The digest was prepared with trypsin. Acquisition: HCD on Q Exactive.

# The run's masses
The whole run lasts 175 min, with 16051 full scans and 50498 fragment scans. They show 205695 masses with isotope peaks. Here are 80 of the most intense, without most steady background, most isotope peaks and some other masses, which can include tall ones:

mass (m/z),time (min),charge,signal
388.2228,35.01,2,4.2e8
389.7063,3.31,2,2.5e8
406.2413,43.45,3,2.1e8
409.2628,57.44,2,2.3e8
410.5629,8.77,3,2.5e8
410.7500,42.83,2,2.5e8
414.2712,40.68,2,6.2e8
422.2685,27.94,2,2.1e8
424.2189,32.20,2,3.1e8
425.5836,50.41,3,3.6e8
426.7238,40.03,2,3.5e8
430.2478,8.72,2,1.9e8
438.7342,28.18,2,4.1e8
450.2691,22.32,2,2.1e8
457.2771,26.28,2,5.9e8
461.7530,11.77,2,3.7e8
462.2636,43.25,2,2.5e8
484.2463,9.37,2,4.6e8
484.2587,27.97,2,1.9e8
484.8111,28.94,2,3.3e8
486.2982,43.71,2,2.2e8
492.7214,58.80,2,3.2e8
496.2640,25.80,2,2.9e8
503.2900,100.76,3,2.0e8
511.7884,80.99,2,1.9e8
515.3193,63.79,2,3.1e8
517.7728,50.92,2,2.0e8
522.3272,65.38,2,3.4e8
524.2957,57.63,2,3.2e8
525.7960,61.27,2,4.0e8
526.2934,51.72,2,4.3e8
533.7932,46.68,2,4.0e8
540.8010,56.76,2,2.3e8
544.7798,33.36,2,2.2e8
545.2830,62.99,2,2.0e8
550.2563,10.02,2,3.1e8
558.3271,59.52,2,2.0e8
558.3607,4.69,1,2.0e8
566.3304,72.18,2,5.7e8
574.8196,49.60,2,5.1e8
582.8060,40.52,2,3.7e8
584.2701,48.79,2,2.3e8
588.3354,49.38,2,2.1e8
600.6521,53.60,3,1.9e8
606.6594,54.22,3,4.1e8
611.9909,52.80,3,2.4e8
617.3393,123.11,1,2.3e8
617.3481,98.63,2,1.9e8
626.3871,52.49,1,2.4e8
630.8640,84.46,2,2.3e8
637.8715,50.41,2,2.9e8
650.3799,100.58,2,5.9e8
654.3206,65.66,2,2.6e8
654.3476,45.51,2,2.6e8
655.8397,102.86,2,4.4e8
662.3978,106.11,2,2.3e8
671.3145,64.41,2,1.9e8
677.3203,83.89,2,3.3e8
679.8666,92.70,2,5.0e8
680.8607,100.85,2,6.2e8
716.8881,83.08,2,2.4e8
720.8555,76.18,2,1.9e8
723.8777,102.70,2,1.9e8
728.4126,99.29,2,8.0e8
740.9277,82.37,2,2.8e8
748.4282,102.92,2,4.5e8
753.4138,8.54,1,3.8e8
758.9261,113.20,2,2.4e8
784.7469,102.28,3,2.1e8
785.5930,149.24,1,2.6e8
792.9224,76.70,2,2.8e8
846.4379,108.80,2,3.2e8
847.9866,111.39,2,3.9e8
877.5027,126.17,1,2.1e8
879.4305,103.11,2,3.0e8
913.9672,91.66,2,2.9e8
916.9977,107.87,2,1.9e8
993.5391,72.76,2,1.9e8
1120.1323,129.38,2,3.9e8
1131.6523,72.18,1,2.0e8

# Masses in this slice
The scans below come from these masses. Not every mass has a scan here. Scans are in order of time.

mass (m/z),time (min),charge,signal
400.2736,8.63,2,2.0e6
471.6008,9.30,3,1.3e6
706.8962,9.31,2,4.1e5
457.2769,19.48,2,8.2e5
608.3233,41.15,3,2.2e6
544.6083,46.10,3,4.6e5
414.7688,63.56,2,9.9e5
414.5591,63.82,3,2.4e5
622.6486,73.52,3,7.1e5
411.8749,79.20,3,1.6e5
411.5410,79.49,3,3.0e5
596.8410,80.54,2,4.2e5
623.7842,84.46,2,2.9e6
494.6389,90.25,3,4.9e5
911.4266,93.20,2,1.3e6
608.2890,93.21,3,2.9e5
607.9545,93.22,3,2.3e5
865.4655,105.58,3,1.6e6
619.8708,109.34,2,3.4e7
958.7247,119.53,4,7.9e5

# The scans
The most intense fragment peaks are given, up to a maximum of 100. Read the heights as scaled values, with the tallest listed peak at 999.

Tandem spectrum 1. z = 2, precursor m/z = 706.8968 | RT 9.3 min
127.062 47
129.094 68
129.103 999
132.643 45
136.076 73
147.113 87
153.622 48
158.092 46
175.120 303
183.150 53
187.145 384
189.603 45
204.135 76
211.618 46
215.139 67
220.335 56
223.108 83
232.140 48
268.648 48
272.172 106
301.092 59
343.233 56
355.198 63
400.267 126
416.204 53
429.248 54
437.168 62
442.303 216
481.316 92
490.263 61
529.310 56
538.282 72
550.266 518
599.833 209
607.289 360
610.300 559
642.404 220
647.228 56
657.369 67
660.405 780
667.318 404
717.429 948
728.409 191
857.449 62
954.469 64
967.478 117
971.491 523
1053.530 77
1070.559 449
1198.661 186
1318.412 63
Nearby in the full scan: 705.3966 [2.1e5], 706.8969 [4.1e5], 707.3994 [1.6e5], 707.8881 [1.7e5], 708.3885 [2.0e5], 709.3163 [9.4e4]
Explained peaks: [(971.491, "y8"), (1070.559, "y9"), (187.145, "a2"), (175.120, "y1"), (442.303, "b4"), (599.833, "y10++"), (728.409, "y6"), (1198.661, "y10"), (400.267, "y3"), (272.172, "y2"), (1053.530, "y9-NH3"), (657.369, "y5"), (215.139, "b2"), (954.469, "y8-NH3"), (355.198, "int EKP"), (857.449, "y7"), (529.310, "y4"), (343.233, "b3"), (158.092, "y1-NH3")]
ID: TLKVNEAQEKPR
Confidence: 99%
Also possible: none close

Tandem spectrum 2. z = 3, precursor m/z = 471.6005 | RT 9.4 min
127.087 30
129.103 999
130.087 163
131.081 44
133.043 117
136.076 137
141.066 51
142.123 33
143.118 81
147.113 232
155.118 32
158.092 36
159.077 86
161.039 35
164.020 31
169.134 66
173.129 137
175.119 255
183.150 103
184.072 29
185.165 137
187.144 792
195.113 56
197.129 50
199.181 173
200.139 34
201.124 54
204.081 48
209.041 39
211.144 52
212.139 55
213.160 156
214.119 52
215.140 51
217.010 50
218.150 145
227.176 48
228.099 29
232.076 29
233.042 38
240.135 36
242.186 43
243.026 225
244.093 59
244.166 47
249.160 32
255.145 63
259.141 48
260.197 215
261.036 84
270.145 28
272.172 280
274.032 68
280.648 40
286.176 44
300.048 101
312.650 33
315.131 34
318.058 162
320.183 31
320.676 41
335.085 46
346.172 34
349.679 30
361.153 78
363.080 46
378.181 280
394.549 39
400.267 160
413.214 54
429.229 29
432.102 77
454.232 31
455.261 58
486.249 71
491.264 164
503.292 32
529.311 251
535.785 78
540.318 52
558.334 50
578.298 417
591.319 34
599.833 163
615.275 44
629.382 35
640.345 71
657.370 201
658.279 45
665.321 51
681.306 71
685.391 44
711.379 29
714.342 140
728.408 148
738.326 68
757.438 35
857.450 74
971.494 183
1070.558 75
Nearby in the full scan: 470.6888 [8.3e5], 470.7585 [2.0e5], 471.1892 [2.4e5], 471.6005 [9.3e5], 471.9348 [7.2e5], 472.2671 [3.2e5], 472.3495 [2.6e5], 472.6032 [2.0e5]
The same neutral mass as scan 1, in a different charge state and at about the same time. The peaks in common include scan 1's y3, y4, y5, y6, y7, y8, y9 and y10++.
Explained peaks: [(187.144, "a2"), (272.172, "y2"), (175.119, "y1"), (529.311, "y4"), (657.370, "y5"), (971.494, "y8"), (599.833, "y10++"), (400.267, "y3"), (728.408, "y6"), (535.785, "y9++"), (1070.558, "y9"), (857.450, "y7"), (486.249, "y8++"), (640.345, "y5-NH3"), (255.145, "y2-NH3"), (215.140, "b2"), (197.129, "b2-H2O"), (685.391, "b6"), (320.676, "y5-NH3++"), (158.092, "y1-NH3"), (315.131, "int NEA"), (591.319, "y10-NH3++"), (320.183, "y5-H2O++"), (429.229, "y7++"), (711.379, "y6-NH3")]
ID: TLKVNEAQEKPR
Confidence: 99%
Also possible: none close

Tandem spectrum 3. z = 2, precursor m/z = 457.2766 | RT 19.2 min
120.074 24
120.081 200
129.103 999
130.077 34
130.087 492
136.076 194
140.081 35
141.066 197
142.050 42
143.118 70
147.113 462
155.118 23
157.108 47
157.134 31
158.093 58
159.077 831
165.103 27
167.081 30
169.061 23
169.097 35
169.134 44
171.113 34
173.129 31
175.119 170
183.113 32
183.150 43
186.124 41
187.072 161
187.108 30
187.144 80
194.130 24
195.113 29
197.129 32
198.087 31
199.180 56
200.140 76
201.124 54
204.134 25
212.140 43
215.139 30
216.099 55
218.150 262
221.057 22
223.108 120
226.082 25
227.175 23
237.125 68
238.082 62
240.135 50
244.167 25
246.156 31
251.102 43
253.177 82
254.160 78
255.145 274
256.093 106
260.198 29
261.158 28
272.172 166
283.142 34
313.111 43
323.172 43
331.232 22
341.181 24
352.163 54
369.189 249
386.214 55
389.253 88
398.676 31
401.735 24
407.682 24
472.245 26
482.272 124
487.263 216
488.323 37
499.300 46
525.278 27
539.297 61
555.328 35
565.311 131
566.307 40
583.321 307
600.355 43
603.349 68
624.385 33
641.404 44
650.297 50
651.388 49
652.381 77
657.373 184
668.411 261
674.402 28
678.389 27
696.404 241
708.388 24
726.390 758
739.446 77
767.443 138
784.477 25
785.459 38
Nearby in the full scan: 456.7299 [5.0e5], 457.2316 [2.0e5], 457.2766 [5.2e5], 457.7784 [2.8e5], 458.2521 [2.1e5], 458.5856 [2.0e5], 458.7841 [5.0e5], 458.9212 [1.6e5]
Explained peaks: [(129.103, "y1-H2O"), (130.087, "y1-NH3"), (147.113, "y1"), (583.321, "b5"), (218.150, "y2"), (668.411, "a6"), (369.189, "b3"), (696.404, "b6"), (767.443, "b7"), (565.311, "b5-H2O"), (482.272, "b4"), (254.160, "b2"), (739.446, "a7"), (200.140, "y2-H2O"), (201.124, "y2-NH3"), (352.163, "b3-NH3"), (555.328, "a5"), (678.389, "b6-H2O"), (331.232, "y3")]
ID: RPDITLAK
Confidence: 98%
Also possible: none close

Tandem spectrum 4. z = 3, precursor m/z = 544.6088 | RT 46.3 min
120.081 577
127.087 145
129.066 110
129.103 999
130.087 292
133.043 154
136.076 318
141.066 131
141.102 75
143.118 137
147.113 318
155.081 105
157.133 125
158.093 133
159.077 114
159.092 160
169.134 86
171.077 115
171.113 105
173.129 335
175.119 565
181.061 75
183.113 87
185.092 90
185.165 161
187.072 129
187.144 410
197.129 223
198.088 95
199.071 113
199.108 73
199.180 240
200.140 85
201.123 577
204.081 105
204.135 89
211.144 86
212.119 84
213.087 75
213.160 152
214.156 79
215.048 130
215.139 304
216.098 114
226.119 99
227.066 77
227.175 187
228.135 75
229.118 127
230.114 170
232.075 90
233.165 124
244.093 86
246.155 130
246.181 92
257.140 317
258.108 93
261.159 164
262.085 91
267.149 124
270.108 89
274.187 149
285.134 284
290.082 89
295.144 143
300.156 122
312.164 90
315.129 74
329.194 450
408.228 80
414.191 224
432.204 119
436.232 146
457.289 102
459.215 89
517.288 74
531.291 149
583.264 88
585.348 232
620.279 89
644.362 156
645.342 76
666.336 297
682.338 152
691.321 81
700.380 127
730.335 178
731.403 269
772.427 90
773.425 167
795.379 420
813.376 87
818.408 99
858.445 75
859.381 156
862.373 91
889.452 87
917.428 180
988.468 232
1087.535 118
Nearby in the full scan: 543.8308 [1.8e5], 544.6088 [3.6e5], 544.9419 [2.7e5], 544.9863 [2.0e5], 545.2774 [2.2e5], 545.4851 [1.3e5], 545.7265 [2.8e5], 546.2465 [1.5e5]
Explained peaks: [(120.081, "immonium F"), (175.119, "y1"), (329.194, "y3"), (257.140, "a2"), (285.134, "b2"), (585.348, "y6"), (988.468, "y10"), (414.191, "b3-H2O"), (917.428, "y9"), (644.362, "b5"), (133.043, "immonium C(cam)"), (158.093, "y1-NH3"), (700.380, "y7"), (432.204, "b3"), (1087.535, "y11"), (457.289, "y4"), (312.164, "y3-NH3"), (459.215, "y9++"), (244.093, "int DGA"), (408.228, "int FFL"), (228.135, "int VAG")]
ID: HFFLVAGC(cam)DGAKPGR
Confidence: 99%
Also possible: none close

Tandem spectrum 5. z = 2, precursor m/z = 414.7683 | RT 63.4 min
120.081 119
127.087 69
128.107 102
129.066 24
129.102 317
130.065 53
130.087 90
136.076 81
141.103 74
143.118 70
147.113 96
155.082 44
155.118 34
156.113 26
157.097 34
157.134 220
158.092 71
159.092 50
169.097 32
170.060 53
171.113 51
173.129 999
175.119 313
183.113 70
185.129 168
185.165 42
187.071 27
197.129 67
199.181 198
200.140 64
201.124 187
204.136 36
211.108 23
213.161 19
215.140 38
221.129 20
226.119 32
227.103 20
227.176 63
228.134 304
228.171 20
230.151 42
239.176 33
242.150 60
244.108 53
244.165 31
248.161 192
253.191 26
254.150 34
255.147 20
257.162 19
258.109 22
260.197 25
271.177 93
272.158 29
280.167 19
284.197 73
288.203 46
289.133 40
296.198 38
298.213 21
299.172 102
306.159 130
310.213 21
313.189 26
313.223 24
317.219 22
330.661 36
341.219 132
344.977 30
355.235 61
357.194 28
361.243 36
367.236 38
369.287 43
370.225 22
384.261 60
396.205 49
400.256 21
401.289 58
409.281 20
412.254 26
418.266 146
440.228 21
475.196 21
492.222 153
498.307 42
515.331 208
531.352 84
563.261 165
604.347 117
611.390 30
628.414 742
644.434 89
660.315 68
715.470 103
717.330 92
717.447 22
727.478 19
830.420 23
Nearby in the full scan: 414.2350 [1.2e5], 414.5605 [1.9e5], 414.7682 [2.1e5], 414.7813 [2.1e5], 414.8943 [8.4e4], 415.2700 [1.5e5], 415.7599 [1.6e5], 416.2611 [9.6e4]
Explained peaks: [(173.129, "a2"), (628.414, "y5"), (175.119, "y1"), (515.331, "y4"), (201.124, "b2"), (341.219, "int LNL"), (271.177, "y2-NH3"), (158.092, "y1-NH3"), (183.113, "b2-H2O"), (384.261, "y3-NH3"), (401.289, "y3"), (288.203, "y2"), (498.307, "y4-NH3"), (296.198, "b3-H2O"), (611.390, "y5-NH3"), (727.478, "y6")]
ID: TVLNLLR
Confidence: 95%
Also possible: none close

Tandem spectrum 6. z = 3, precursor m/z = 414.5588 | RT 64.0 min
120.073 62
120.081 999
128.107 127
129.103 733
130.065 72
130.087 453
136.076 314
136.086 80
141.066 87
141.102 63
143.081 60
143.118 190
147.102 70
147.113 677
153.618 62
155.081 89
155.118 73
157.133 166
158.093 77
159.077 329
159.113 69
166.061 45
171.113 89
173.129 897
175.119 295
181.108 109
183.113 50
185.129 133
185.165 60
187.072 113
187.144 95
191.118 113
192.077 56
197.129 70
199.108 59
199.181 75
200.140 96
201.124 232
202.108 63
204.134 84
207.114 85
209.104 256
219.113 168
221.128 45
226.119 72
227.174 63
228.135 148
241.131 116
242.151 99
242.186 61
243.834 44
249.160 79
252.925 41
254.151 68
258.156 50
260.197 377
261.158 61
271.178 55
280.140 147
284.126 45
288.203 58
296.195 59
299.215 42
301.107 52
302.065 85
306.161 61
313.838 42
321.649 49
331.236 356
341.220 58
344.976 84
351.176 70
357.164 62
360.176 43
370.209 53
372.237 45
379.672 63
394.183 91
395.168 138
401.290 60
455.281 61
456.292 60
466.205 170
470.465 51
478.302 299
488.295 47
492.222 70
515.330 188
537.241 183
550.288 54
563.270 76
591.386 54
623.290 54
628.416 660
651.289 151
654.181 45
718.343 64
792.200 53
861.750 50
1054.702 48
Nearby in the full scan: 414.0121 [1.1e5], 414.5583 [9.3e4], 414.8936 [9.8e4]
Explained peaks: [(120.081, "immonium F"), (129.103, "y1-H2O"), (147.113, "y1"), (130.087, "y1-NH3"), (260.197, "y2"), (331.236, "y3"), (159.077, "a2"), (478.302, "y4"), (537.241, "b6"), (466.205, "b5"), (651.289, "b7"), (280.140, "int AAH"), (395.168, "b4"), (187.072, "b2"), (394.183, "int HAAN"), (351.176, "int AAHA"), (242.186, "y2-H2O"), (296.195, "y5++"), (623.290, "a7"), (591.386, "y5"), (370.209, "int AANL")]
ID: DAAHAANLFALK
Confidence: 99%
Also possible: none close

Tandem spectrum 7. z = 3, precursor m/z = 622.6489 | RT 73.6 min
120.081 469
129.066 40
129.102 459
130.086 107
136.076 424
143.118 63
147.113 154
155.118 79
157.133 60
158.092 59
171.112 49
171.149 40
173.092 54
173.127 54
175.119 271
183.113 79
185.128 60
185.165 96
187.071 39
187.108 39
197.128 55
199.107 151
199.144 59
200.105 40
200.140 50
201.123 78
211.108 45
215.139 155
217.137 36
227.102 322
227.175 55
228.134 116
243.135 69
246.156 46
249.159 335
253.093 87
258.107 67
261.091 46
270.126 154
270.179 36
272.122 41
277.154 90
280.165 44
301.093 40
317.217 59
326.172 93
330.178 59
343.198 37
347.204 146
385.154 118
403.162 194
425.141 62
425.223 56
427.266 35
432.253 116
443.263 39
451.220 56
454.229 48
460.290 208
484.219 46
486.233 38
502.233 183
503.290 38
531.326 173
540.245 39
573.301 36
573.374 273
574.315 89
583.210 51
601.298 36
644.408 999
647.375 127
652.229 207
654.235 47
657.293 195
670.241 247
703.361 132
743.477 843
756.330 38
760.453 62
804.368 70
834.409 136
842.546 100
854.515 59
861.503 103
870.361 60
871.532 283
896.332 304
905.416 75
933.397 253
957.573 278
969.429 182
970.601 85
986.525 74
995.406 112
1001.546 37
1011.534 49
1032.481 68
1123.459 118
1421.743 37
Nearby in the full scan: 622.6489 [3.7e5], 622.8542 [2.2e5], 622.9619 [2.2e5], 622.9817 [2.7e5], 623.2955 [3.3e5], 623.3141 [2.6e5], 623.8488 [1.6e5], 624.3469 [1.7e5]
Explained peaks: [(644.408, "y6"), (743.477, "y7"), (896.332, "b9"), (871.532, "y8"), (573.374, "y5"), (175.119, "y1"), (670.241, "b7"), (460.290, "y4"), (652.229, "b7-H2O"), (347.204, "y3"), (1123.459, "b11"), (995.406, "b10"), (326.172, "int PEV"), (253.093, "b2"), (970.601, "y9"), (425.141, "b4"), (158.092, "y1-NH3"), (330.178, "y3-NH3"), (854.515, "y8-NH3"), (583.210, "b6"), (454.229, "int PEVQ"), (246.156, "y2"), (443.263, "y4-NH3"), (427.266, "y8-H2O++")]
ID: HDGDTGSPEVQVALLTAR
Confidence: 99%
Also possible: none close

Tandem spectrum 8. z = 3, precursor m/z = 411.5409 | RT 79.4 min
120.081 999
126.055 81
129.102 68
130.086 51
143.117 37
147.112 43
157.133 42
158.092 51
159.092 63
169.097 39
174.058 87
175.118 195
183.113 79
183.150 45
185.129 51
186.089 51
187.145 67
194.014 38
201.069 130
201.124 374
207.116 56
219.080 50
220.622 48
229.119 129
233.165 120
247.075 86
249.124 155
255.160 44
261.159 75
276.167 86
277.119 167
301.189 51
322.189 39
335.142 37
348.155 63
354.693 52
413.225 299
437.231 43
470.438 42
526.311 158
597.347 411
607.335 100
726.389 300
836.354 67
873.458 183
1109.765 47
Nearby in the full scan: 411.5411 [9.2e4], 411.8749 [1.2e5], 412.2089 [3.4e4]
Explained peaks: [(120.081, "immonium F"), (597.347, "y5"), (201.124, "int DL-CO"), (726.389, "y6"), (413.225, "y3"), (175.118, "y1"), (873.458, "y7"), (277.119, "int FE"), (526.311, "y4"), (249.124, "int FE-CO"), (229.119, "int DL"), (233.165, "int LF-CO"), (247.075, "b2"), (276.167, "y2"), (261.159, "int LF"), (348.155, "int FEA"), (207.116, "y3++"), (354.693, "y6-H2O++"), (185.129, "int AI"), (158.092, "y1-NH3"), (219.080, "a2"), (437.231, "y7++"), (157.133, "int AI-CO"), (322.189, "int AIH")]
ID: MDLFEAIHTR
Confidence: 99%
Also possible: none close

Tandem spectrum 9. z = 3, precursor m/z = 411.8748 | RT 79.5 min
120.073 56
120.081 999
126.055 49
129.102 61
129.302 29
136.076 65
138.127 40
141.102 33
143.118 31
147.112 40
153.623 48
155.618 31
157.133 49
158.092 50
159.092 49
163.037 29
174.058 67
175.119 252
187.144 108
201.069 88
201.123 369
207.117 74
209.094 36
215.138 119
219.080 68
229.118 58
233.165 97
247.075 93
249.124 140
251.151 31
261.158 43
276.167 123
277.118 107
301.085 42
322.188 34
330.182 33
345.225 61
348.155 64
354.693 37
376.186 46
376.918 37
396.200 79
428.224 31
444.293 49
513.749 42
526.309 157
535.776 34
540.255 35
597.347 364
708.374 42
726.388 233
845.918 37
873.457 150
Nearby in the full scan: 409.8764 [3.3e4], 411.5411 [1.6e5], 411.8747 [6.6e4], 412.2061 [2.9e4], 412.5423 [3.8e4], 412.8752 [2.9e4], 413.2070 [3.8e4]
Explained peaks: [(120.081, "immonium F"), (201.123, "int DL-CO"), (597.347, "y5"), (175.119, "y1"), (726.388, "y6"), (526.309, "y4"), (873.457, "y7"), (249.124, "int FE-CO"), (276.167, "y2"), (277.118, "int FE"), (233.165, "int LF-CO"), (247.075, "b2"), (396.200, "y3-NH3"), (207.117, "y3++"), (219.080, "a2"), (348.155, "int FEA"), (229.118, "int DL"), (158.092, "y1-NH3"), (376.186, "int DLF"), (261.158, "int LF"), (708.374, "y6-H2O"), (354.693, "y6-H2O++"), (322.188, "int AIH"), (251.151, "int IH"), (428.224, "y7-H2O++")]
ID: MDLFEAIHTR with an M+1 precursor
Confidence: 99%
Also possible: none close

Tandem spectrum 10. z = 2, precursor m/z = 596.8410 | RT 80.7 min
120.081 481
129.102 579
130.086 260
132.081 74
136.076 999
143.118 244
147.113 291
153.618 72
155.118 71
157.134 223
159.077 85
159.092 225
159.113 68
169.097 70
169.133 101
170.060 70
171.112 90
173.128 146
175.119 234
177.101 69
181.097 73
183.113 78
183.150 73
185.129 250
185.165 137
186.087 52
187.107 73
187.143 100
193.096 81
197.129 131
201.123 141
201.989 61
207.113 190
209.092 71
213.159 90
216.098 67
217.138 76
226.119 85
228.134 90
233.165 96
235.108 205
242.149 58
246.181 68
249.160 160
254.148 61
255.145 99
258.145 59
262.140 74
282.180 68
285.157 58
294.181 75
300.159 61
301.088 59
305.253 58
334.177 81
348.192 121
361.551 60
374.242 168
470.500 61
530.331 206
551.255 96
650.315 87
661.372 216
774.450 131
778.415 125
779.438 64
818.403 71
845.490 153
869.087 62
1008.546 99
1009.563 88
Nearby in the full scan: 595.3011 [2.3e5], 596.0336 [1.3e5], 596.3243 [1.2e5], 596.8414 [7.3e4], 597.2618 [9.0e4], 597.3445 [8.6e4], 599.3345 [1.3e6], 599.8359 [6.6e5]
Explained peaks: [(136.076, "immonium Y"), (129.102, "y1-H2O"), (147.113, "y1"), (130.086, "y1-NH3"), (185.129, "b2"), (157.134, "a2"), (661.372, "y7"), (530.331, "y6"), (374.242, "y4"), (845.490, "y9"), (774.450, "y8"), (348.192, "b3"), (1008.546, "y10"), (228.134, "int VGA"), (246.181, "y2"), (285.157, "int GVGA")]
ID: LAYALMGVGAVK
Confidence: 99%
Also possible: none close

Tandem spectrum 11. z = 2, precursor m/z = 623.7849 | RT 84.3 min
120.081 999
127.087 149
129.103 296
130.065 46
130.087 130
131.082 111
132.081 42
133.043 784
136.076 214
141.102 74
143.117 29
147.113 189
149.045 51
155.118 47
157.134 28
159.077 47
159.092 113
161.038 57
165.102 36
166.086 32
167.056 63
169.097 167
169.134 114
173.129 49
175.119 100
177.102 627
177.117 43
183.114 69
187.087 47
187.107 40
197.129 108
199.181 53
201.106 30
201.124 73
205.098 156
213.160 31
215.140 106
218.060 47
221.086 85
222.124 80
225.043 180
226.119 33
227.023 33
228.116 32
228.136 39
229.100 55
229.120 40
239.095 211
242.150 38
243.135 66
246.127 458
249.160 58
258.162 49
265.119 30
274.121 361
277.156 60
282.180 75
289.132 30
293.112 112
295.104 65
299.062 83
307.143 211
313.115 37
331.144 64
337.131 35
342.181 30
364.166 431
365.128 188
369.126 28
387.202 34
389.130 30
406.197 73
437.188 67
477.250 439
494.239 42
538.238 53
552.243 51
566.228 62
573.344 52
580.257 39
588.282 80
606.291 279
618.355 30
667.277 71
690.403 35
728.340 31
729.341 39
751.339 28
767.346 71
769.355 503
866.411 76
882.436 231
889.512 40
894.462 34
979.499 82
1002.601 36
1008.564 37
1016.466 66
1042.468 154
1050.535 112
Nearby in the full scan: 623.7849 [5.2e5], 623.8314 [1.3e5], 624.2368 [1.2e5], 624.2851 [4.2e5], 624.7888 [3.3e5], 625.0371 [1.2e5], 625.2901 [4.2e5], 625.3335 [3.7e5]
Explained peaks: [(120.081, "immonium F"), (133.043, "immonium C(cam)"), (177.102, "a2"), (769.355, "y6"), (246.127, "int C(cam)L-CO"), (477.250, "y4"), (364.166, "y3"), (274.121, "int C(cam)L"), (129.103, "y1-H2O"), (606.291, "y5"), (882.436, "y7"), (136.076, "immonium Y"), (307.143, "y2"), (147.113, "y1"), (365.128, "b3"), (205.098, "b2"), (1042.468, "y8"), (130.087, "y1-NH3"), (293.112, "int YE"), (215.140, "int EL-CO"), (588.282, "y5-H2O"), (406.197, "int LYE"), (437.188, "int C(cam)LY"), (243.135, "int EL"), (331.144, "int LGC(cam)"), (566.228, "int C(cam)LYE"), (277.156, "int LY"), (249.160, "int LY-CO"), (218.060, "int GC(cam)"), (187.087, "b2-H2O"), (337.131, "a3"), (289.132, "y2-H2O"), (265.119, "int YE-CO"), (751.339, "y6-H2O")]
ID: GFC(cam)LYELGC(cam)K
Confidence: 99%
Also possible: none close

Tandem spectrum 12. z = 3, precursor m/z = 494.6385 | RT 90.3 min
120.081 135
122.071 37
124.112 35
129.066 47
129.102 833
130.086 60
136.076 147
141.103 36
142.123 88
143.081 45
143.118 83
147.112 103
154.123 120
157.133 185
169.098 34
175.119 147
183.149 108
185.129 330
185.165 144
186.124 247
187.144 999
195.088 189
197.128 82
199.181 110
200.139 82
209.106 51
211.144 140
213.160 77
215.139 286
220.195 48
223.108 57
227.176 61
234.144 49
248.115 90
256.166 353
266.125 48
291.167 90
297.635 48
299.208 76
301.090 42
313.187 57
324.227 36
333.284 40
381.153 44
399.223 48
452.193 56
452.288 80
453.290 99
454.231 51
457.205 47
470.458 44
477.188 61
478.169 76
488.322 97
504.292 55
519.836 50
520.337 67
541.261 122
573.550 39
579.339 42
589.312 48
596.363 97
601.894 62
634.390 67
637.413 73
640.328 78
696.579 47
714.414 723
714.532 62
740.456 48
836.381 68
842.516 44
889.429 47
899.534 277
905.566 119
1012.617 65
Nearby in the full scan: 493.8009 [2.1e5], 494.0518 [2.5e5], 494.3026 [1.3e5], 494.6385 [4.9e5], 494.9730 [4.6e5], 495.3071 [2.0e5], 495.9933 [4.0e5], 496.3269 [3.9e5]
Explained peaks: [(187.144, "a2"), (714.414, "y6"), (256.166, "int LAA"), (215.139, "b2"), (899.534, "y8"), (175.119, "y1"), (488.322, "y4"), (197.128, "b2-H2O"), (452.288, "b5-H2O"), (299.208, "int LGK"), (634.390, "y12++"), (1012.617, "y9"), (313.187, "int AALG"), (842.516, "y7")]
ID: TILAALGKPESLIR
Confidence: 90%
Also possible: none close

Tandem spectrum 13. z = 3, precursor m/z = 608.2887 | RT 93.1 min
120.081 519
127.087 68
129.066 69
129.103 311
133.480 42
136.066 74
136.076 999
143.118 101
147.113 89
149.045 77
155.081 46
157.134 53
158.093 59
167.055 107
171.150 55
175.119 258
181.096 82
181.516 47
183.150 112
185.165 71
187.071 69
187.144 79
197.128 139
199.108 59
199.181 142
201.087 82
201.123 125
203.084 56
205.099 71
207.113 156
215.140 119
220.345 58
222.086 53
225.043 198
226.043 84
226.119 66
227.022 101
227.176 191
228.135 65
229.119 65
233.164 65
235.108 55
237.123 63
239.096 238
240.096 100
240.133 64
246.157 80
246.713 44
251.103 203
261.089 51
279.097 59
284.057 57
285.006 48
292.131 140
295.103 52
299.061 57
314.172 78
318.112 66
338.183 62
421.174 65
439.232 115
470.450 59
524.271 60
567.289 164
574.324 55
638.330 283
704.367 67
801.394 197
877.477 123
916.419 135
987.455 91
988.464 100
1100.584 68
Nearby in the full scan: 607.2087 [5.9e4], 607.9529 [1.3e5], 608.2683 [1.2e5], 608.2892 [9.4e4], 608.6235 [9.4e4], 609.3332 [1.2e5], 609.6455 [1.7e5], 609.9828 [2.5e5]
Explained peaks: [(136.076, "immonium Y"), (638.330, "y5"), (175.119, "y1"), (801.394, "y6"), (567.289, "y4"), (292.131, "b2"), (916.419, "y7"), (439.232, "y3"), (988.464, "y8 isotope"), (987.455, "y8"), (704.367, "b6"), (318.112, "int MAD"), (421.174, "b3"), (338.183, "y2"), (158.093, "y1-NH3")]
ID: YQEGLIMADYAQTYR with an M+1 precursor
Confidence: 99%
Also possible: none close

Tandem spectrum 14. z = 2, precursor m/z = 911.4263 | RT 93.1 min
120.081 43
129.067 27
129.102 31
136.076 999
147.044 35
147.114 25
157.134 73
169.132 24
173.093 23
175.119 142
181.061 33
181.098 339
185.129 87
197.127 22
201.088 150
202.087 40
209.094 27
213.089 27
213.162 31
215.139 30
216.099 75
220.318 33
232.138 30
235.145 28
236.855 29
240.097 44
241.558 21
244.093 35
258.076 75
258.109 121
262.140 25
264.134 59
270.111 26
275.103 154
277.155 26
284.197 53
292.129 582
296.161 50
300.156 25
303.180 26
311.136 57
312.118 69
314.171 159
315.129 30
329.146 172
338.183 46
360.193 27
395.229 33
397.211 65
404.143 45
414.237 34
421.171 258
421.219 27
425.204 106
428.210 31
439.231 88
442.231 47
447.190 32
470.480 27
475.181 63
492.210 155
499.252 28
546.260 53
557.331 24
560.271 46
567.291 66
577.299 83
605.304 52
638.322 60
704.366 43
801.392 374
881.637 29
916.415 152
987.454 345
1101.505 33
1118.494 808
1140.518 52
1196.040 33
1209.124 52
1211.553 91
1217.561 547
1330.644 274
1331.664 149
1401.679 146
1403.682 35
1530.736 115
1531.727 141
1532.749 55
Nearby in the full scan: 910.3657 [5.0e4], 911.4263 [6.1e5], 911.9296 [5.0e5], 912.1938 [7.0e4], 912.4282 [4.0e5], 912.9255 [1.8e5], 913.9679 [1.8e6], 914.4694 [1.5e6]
Explained peaks: [(136.076, "immonium Y"), (1118.494, "y9"), (292.129, "b2"), (801.392, "y6"), (987.454, "y8"), (421.171, "b3"), (275.103, "b2-NH3"), (916.415, "y7"), (1401.679, "y12"), (175.119, "y1"), (1531.727, "y13 isotope"), (258.109, "int QE"), (1530.736, "y13"), (439.231, "y3"), (567.291, "y4"), (638.322, "y5"), (264.134, "a2"), (284.197, "int GLI"), (338.183, "y2"), (404.143, "b3-NH3"), (240.097, "int QE-H2O"), (704.366, "b6"), (315.129, "int QEG"), (421.219, "y3-H2O"), (300.156, "int EGL")]
ID: YQEGLIMADYAQTYR
Confidence: 99%
Also possible: none close

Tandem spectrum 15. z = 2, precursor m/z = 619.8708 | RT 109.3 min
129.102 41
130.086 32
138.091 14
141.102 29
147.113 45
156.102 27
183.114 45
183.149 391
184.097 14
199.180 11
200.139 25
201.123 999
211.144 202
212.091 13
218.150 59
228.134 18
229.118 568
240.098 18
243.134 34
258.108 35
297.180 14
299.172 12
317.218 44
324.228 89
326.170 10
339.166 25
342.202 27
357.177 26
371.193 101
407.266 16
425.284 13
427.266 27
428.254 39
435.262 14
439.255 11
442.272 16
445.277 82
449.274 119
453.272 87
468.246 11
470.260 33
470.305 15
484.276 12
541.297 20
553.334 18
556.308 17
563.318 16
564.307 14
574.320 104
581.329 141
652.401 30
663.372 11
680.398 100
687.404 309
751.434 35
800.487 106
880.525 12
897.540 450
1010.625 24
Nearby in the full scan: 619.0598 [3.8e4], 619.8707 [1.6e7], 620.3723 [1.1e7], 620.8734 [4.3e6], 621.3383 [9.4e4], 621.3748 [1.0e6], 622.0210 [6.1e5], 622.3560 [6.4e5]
Explained peaks: no assignments
ID: no peptide assigned

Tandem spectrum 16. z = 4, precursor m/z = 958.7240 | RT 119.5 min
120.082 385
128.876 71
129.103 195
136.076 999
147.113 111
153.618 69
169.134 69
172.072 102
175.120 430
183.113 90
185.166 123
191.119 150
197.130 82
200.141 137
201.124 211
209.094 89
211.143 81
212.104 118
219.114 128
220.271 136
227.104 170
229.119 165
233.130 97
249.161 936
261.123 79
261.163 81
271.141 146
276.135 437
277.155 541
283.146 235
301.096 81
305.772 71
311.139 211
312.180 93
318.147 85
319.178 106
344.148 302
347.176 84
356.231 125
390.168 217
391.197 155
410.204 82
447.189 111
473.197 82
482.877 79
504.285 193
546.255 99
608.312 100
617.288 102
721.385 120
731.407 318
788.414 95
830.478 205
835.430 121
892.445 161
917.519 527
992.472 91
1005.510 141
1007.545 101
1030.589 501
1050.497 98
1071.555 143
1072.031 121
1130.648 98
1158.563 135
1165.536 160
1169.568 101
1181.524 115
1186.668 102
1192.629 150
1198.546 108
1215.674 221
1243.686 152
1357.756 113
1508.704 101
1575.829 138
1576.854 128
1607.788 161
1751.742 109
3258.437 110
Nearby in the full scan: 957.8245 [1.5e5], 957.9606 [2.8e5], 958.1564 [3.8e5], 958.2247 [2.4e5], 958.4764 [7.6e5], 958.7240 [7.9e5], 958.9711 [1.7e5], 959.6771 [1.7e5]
Explained peaks: [(136.076, "immonium Y"), (249.161, "a2"), (277.155, "b2"), (917.519, "y8"), (1030.589, "y9"), (175.120, "y1"), (120.082, "immonium F"), (731.407, "y6"), (201.124, "int LS"), (830.478, "y7"), (504.285, "y4"), (229.119, "int EV"), (892.445, "b16++"), (391.197, "y3"), (191.119, "int FA-CO"), (271.141, "int VGN"), (1575.829, "y14"), (219.114, "int FA"), (447.189, "int PYGE"), (172.072, "int GN"), (1169.568, "b11"), (546.255, "int PYGEV"), (233.130, "int PY-CO"), (788.414, "y14++"), (183.113, "int LS-H2O"), (318.147, "int PYG"), (261.123, "int PY")]
ID: LYVGNLSFSSTEDDVRDHFAPYGEVISVNLITDR with an M+3 precursor
Confidence: 75%
Also possible: LYVGN(deam)LSFSSTEDDVRDHFAPYGEVISVNLITDR with an M+2 precursor (10%)
Deamidation and a 13C precursor both add about 1 Da.

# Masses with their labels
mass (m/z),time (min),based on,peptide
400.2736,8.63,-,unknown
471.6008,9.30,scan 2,TLKVNEAQEKPR
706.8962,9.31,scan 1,TLKVNEAQEKPR
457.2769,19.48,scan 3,RPDITLAK
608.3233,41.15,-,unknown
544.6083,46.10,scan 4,HFFLVAGC(cam)DGAKPGR
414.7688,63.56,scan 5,TVLNLLR
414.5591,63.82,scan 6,DAAHAANLFALK
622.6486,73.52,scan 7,HDGDTGSPEVQVALLTAR
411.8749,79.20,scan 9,MDLFEAIHTR with an M+1 precursor
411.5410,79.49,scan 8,MDLFEAIHTR
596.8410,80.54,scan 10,LAYALMGVGAVK
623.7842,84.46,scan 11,GFC(cam)LYELGC(cam)K
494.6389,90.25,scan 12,TILAALGKPESLIR
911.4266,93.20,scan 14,YQEGLIMADYAQTYR
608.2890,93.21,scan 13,YQEGLIMADYAQTYR with an M+1 precursor
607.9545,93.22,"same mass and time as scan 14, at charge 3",YQEGLIMADYAQTYR
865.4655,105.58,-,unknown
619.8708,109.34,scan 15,unknown
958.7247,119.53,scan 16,LYVGNLSFSSTEDDVRDHFAPYGEVISVNLITDR with an M+3 precursor (uncertain)